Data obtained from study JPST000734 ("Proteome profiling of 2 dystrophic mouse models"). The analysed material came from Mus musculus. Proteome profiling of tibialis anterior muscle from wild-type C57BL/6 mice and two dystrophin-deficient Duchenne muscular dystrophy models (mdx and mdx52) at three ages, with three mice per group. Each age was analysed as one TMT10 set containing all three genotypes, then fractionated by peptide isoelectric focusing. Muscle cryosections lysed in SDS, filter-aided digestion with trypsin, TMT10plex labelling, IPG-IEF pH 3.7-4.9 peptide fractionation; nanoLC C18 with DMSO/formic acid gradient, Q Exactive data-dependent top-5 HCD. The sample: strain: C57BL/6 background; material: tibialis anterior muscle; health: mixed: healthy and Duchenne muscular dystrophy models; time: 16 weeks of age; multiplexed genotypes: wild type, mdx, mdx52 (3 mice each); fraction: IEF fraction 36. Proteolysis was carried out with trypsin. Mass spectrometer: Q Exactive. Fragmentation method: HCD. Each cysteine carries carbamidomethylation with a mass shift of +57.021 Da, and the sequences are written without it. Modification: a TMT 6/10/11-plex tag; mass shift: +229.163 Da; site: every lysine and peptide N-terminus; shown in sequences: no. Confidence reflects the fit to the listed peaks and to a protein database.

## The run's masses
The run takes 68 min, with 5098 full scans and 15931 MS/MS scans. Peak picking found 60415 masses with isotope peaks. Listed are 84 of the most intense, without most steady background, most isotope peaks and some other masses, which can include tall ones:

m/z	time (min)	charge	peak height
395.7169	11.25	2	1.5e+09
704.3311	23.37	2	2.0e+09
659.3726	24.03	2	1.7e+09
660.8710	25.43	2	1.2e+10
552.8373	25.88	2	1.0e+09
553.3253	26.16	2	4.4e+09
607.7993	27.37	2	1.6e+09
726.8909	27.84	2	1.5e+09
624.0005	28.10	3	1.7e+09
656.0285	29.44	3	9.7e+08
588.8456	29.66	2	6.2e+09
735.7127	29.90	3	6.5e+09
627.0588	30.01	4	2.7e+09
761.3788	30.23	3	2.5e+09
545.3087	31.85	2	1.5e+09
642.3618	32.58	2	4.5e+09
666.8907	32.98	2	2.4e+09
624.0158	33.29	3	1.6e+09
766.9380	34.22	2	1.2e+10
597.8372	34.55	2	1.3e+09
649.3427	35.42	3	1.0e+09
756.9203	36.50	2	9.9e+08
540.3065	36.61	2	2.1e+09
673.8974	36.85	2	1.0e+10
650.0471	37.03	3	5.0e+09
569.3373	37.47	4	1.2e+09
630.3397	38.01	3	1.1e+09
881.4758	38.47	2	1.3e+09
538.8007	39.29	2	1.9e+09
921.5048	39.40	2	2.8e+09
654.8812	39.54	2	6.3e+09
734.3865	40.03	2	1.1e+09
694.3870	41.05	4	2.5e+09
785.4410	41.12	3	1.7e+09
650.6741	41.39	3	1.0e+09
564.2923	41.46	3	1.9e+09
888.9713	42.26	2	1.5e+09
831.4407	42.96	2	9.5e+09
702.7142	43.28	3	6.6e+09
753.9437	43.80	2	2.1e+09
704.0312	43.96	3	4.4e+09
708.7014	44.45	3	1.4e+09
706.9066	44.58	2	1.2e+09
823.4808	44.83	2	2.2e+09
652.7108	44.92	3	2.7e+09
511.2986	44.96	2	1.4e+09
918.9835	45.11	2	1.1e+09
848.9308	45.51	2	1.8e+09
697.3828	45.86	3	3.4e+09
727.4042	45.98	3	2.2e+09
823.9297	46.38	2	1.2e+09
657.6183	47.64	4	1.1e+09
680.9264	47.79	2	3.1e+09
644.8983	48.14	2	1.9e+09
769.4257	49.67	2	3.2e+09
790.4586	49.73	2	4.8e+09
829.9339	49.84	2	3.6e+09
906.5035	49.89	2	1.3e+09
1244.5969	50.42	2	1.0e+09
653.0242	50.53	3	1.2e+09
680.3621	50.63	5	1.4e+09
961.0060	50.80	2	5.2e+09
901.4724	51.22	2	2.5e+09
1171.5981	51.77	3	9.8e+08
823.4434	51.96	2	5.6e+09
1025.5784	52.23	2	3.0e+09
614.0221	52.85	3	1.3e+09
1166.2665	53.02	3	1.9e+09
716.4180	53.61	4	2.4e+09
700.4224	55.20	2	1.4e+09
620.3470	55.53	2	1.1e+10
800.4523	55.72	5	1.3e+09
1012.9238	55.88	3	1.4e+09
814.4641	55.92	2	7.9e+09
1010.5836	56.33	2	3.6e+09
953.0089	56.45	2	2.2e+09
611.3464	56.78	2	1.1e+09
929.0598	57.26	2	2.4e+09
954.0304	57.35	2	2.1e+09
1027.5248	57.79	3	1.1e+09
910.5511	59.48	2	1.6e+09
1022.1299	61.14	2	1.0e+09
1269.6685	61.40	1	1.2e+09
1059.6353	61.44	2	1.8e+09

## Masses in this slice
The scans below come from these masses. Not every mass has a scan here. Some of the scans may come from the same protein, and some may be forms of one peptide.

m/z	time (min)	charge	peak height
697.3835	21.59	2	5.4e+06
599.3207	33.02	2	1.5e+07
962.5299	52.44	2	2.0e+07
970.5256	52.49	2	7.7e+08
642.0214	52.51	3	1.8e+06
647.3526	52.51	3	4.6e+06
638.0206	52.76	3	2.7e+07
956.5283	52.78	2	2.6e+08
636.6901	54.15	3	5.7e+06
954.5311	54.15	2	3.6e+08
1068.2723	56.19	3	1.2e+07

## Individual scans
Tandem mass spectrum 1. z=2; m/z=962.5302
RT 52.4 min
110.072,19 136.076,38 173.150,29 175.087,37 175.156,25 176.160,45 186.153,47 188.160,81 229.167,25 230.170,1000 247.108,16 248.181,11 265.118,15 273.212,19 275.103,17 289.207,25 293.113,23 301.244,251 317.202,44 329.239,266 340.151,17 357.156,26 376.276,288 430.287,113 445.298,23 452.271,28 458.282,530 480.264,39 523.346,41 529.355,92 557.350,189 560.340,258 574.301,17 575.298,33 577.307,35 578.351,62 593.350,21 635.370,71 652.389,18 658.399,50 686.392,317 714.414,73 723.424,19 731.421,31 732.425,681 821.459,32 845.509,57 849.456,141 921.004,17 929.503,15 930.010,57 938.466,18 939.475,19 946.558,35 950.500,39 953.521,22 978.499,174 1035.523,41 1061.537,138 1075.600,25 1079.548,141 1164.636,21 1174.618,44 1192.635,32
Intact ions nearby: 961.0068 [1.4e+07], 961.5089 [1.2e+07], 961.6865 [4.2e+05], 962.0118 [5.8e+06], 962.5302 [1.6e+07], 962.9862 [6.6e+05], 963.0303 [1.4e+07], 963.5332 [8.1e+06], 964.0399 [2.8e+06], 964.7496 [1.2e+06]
Suggested sequence: VEVEYETLPGW(ox)K
How sure: 90%
Alternative assignments: none found
Protein: Adenylosuccinate synthetase isozyme 1 (Adss1, P28650)
Explained peaks: imm Y at 136.076, intact tag at 230.170, int(EY-CO) at 265.118, int(EY-H2O) at 275.103, int(EY) at 293.113, a1 at 301.244, b1 at 329.239, int(PGW(ox)) at 357.156, y1 at 376.276, a2 at 430.287, b2 at 458.282, a3 at 529.355, b3 at 557.350, y2-H2O at 560.340, y2 at 578.351, y3 at 635.370, a4 at 658.399, b4 at 686.392, y4-H2O at 714.414, y4 at 732.425, a5 at 821.459, y5 at 845.509, b5 at 849.456, y6 at 946.558, a6 at 950.500, precursor-H2O++ at 953.521, b6 at 978.499, b7-H2O at 1061.537, y7 at 1075.600, b7 at 1079.548, a8 at 1164.636, b8-H2O at 1174.618, b8 at 1192.635

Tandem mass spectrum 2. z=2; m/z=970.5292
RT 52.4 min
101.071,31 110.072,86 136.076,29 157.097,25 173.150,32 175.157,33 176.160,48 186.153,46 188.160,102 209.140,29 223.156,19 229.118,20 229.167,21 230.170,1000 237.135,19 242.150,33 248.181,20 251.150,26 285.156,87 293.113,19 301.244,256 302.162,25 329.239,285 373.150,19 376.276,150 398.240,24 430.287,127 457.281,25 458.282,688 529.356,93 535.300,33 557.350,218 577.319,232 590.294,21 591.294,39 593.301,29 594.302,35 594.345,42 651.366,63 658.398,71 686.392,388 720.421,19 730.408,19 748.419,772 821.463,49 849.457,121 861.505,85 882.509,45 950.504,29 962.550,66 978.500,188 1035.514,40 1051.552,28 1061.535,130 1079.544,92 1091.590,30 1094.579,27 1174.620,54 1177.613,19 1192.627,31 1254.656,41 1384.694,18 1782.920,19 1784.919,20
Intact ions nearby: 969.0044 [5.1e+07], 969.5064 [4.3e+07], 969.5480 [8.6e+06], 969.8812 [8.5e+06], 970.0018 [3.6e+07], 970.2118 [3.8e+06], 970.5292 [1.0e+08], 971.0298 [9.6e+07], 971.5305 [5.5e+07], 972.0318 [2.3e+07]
Relative to scan 1, the neutral mass is about 16.00 Da heavier. Shared peaks include that scan's b2, b3, b4, b5, b6, b7, b8 and y1. Moved by the same mass: that scan's y2 to 594.345, y3 to 651.366, y4 to 748.419, y5 to 861.505, y6 to 962.550.
Suggested sequence: VEVEYETLPGW(diox)K
How sure: 90%
Alternative assignments: none found
Protein: Adenylosuccinate synthetase isozyme 1 (Adss1, P28650)
Explained peaks: imm Y at 136.076, int(EV) at 229.118, intact tag at 230.170, int(EY) at 293.113, a1 at 301.244, b1 at 329.239, int(PGW(diox)) at 373.150, y1 at 376.276, a2 at 430.287, b2 at 458.282, a3 at 529.356, b3 at 557.350, y2-NH3 at 577.319, y2 at 594.345, y3 at 651.366, a4 at 658.398, b4 at 686.392, y4-H2O at 730.408, y4 at 748.419, a5 at 821.463, b5 at 849.457, y5 at 861.505, a6 at 950.504, y6 at 962.550, b6 at 978.500, a7 at 1051.552, b7-H2O at 1061.535, b7 at 1079.544, y7 at 1091.590, b8-H2O at 1174.620, b8 at 1192.627, y8 at 1254.656

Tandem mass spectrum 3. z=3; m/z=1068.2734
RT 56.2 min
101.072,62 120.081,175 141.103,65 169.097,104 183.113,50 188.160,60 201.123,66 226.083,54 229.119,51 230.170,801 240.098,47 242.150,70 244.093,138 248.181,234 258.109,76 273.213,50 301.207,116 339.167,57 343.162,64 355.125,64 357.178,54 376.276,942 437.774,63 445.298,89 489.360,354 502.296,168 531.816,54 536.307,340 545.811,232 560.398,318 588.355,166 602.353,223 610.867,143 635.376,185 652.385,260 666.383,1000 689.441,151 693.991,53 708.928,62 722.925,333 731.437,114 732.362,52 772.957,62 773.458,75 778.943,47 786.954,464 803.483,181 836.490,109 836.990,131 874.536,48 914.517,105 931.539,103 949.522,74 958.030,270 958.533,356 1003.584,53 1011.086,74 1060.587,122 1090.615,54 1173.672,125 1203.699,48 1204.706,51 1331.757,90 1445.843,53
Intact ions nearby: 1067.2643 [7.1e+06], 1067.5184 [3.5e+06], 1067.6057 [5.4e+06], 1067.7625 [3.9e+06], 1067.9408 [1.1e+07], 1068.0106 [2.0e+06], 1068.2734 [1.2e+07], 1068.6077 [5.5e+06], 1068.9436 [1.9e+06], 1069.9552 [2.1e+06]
Suggested sequence: ASKEESLQIQVQDILEQNEALK picked at isotope +2
How sure: 99%
Alternative assignments: none found
Protein: Kinectin (Ktn1, Q61595)
Explained peaks: imm Q at 101.072, int(SL-H2O) at 183.113, int(SL) at 201.123, int(DI) at 229.119, intact tag at 230.170, int(EQ-H2O) at 240.098, int(LQ) at 242.150, int(QD) at 244.093, int(EQ) at 258.109, a1 at 273.213, b1 at 301.207, int(VQD) at 343.162, int(QDI) at 357.178, y1 at 376.276, b4++ at 437.774, int(SK) at 445.298, y2 at 489.360, b5++ at 502.296, b6++ at 545.811, y3 at 560.398, b7++ at 602.353, b8++ at 666.383, y4 at 689.441, b9++ at 722.925, b10++ at 786.954, y5 at 803.483, b11++ at 836.490, b11++ iso1 at 836.990, b4 at 874.536, y6-NH3 at 914.517, y6 at 931.539, b13-NH3++ at 949.522, b13++ at 958.030, b13++ iso1 at 958.533, b5 at 1003.584, y7 at 1060.587, b6 at 1090.615, y8 at 1173.672, b7 at 1203.699, b7 iso1 at 1204.706, b8 at 1331.757

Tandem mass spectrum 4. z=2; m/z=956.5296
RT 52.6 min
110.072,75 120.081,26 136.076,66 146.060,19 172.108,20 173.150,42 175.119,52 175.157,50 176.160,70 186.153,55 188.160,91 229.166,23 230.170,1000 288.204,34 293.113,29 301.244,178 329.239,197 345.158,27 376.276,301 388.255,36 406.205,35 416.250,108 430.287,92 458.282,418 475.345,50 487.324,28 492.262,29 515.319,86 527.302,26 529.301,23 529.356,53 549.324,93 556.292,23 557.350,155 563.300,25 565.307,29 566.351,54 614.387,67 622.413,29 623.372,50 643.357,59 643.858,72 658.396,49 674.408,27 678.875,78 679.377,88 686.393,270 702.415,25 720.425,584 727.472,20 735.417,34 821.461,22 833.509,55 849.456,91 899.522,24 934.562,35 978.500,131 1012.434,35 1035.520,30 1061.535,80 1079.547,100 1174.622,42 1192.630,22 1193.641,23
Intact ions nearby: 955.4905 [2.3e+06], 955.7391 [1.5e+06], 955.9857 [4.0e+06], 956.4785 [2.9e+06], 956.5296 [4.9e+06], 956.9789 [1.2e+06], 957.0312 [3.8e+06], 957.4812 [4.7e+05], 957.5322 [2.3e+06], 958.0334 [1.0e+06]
Relative to scan 1, this peptide measures about 12.00 Da lighter. Shared peaks include that scan's b2, b3, b4, b5, b6, b7, b8 and y1. Moved by the same mass: that scan's y2 to 566.351, y3 to 623.372, y4 to 720.425, y5 to 833.509, y6 to 934.562.
Suggested sequence: VEVEYETLPGW(kyn)K
How sure: 90%
Alternative assignments: none found
Protein: Adenylosuccinate synthetase isozyme 1 (Adss1, P28650)
Explained peaks: imm Y at 136.076, intact tag at 230.170, int(EY) at 293.113, a1 at 301.244, b1 at 329.239, int(PGW(kyn)) at 345.158, y1 at 376.276, a2 at 430.287, b2 at 458.282, a3 at 529.356, y2-NH3 at 549.324, b3 at 557.350, y2 at 566.351, y3 at 623.372, a4 at 658.396, b4 at 686.393, y4-H2O at 702.415, y4 at 720.425, a5 at 821.461, y5 at 833.509, b5 at 849.456, y6 at 934.562, b6 at 978.500, b7-H2O at 1061.535, b7 at 1079.547, b8-H2O at 1174.622, b8 at 1192.630, b8 iso1 at 1193.641

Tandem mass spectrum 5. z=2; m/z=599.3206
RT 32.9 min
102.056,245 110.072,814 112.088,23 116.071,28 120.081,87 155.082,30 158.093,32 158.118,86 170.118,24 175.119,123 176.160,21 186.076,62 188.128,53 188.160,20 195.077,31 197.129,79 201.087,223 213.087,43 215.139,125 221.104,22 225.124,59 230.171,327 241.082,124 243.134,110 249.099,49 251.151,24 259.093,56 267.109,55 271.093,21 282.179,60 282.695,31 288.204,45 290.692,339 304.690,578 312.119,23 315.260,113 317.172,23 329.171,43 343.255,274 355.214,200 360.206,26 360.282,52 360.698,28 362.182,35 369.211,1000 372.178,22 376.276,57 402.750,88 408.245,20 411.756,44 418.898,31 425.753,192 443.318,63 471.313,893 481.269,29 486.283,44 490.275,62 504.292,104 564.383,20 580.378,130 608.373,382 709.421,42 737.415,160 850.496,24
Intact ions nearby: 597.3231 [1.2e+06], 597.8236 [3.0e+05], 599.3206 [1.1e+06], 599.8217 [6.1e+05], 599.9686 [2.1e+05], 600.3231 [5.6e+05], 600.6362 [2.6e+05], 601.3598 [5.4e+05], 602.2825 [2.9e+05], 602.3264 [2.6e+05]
Suggested sequence: unidentified

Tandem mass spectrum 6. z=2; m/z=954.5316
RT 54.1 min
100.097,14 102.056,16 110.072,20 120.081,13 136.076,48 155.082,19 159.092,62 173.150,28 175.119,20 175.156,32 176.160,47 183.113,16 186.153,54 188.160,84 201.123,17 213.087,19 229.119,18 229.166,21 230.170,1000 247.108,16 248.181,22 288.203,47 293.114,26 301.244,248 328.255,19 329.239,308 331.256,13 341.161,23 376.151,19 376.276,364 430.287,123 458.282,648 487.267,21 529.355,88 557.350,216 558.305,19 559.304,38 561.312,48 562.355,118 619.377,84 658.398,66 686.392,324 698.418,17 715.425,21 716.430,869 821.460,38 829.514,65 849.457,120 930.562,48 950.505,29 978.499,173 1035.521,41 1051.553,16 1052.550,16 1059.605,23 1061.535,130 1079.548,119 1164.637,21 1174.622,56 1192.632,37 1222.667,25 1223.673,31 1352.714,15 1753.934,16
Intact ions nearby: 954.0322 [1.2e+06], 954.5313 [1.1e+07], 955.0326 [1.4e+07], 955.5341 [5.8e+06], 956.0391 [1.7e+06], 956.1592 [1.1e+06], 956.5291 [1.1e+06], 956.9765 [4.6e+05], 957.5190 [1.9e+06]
Compared with scan 4, this peptide measures about 4.00 Da lighter. Shared peaks include scan 4's b2, b3, b4, b5, b6, b7, b8 and y1. Shifted by that mass: scan 4's y2 to 562.355, y3 to 619.377, y4 to 716.430, y5 to 829.514, y6 to 930.562.
Suggested sequence: VEVEYETLPGWK
How sure: 99%
Alternative assignments: none found
Protein: Adenylosuccinate synthetase isozyme 1 (Adss1, P28650)
Explained peaks: imm E at 102.056, imm Y at 136.076, int(PG) at 155.082, imm W at 159.092, int(EV-CO) at 201.123, int(EV) at 229.119, intact tag at 230.170, int(EY) at 293.114, a1 at 301.244, b1 at 329.239, int(PGW) at 341.161, y1 at 376.276, a2 at 430.287, b2 at 458.282, a3 at 529.355, b3 at 557.350, y2 at 562.355, y3 at 619.377, a4 at 658.398, b4 at 686.392, y4-H2O at 698.418, y4 at 716.430, a5 at 821.460, y5 at 829.514, b5 at 849.457, y6 at 930.562, a6 at 950.505, b6 at 978.499, a7 at 1051.553, a7 iso1 at 1052.550, y7 at 1059.605, b7-H2O at 1061.535, b7 at 1079.548, a8 at 1164.637, b8-H2O at 1174.622, b8 at 1192.632, y8 at 1222.667, y8 iso1 at 1223.673

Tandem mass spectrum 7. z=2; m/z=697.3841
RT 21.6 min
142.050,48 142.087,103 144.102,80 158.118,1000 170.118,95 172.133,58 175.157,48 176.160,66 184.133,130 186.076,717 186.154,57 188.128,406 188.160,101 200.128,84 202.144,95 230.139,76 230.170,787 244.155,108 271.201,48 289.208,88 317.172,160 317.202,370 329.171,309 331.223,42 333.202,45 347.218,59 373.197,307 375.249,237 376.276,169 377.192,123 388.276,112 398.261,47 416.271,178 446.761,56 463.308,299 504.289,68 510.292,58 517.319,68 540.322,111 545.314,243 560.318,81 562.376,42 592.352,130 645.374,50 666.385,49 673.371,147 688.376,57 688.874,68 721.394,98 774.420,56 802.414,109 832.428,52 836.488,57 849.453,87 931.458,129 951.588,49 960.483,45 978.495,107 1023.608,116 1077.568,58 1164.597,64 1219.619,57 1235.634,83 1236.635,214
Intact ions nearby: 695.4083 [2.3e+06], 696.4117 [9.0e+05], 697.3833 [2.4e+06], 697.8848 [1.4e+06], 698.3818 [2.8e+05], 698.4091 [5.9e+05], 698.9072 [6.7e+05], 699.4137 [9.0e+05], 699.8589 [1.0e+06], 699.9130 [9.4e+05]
Suggested sequence: SVEQEESK
How sure: 99%
Alternative assignments: none found
Protein: Kinectin (Ktn1, Q61595)
Explained peaks: intact tag at 230.170, a1 at 289.208, b1 at 317.202, y1 at 376.276, a2 at 388.276, b2-H2O at 398.261, b2 at 416.271, y2 at 463.308, a3 at 517.319, b3 at 545.314, y3 at 592.352, a4 at 645.374, b4 at 673.371, precursor-H2O++ at 688.376, precursor-NH3++ at 688.874, y4 at 721.394, a5 at 774.420, b5 at 802.414, y5-NH3 at 832.428, y5 at 849.453, b6 at 931.458, y6-H2O at 960.483, y6 at 978.495, y7 at 1077.568

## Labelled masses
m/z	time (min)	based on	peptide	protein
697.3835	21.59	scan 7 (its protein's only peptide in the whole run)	SVEQEESK	Ktn1 (rests on one peptide)
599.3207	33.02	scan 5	unlabelled	-
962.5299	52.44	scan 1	VEVEYETLPGW(ox)K	Adss1
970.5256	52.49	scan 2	VEVEYETLPGW(diox)K	Adss1
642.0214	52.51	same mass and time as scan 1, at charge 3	VEVEYETLPGW(ox)K	Adss1
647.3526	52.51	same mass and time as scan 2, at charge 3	VEVEYETLPGW(diox)K	Adss1
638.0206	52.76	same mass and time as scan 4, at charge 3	VEVEYETLPGW(kyn)K	Adss1
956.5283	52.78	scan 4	VEVEYETLPGW(kyn)K	Adss1
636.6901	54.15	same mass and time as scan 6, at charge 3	VEVEYETLPGWK	Adss1
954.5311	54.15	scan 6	VEVEYETLPGWK	Adss1
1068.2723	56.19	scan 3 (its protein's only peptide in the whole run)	ASKEESLQIQVQDILEQNEALK picked at isotope +2	Ktn1 (rests on one peptide)

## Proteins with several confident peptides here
- Scans 3 and 7: 2 peptides of Kinectin (Ktn1, Q61595). These scans cover residues 564-585 and 1132-1139 of its 1327 residues.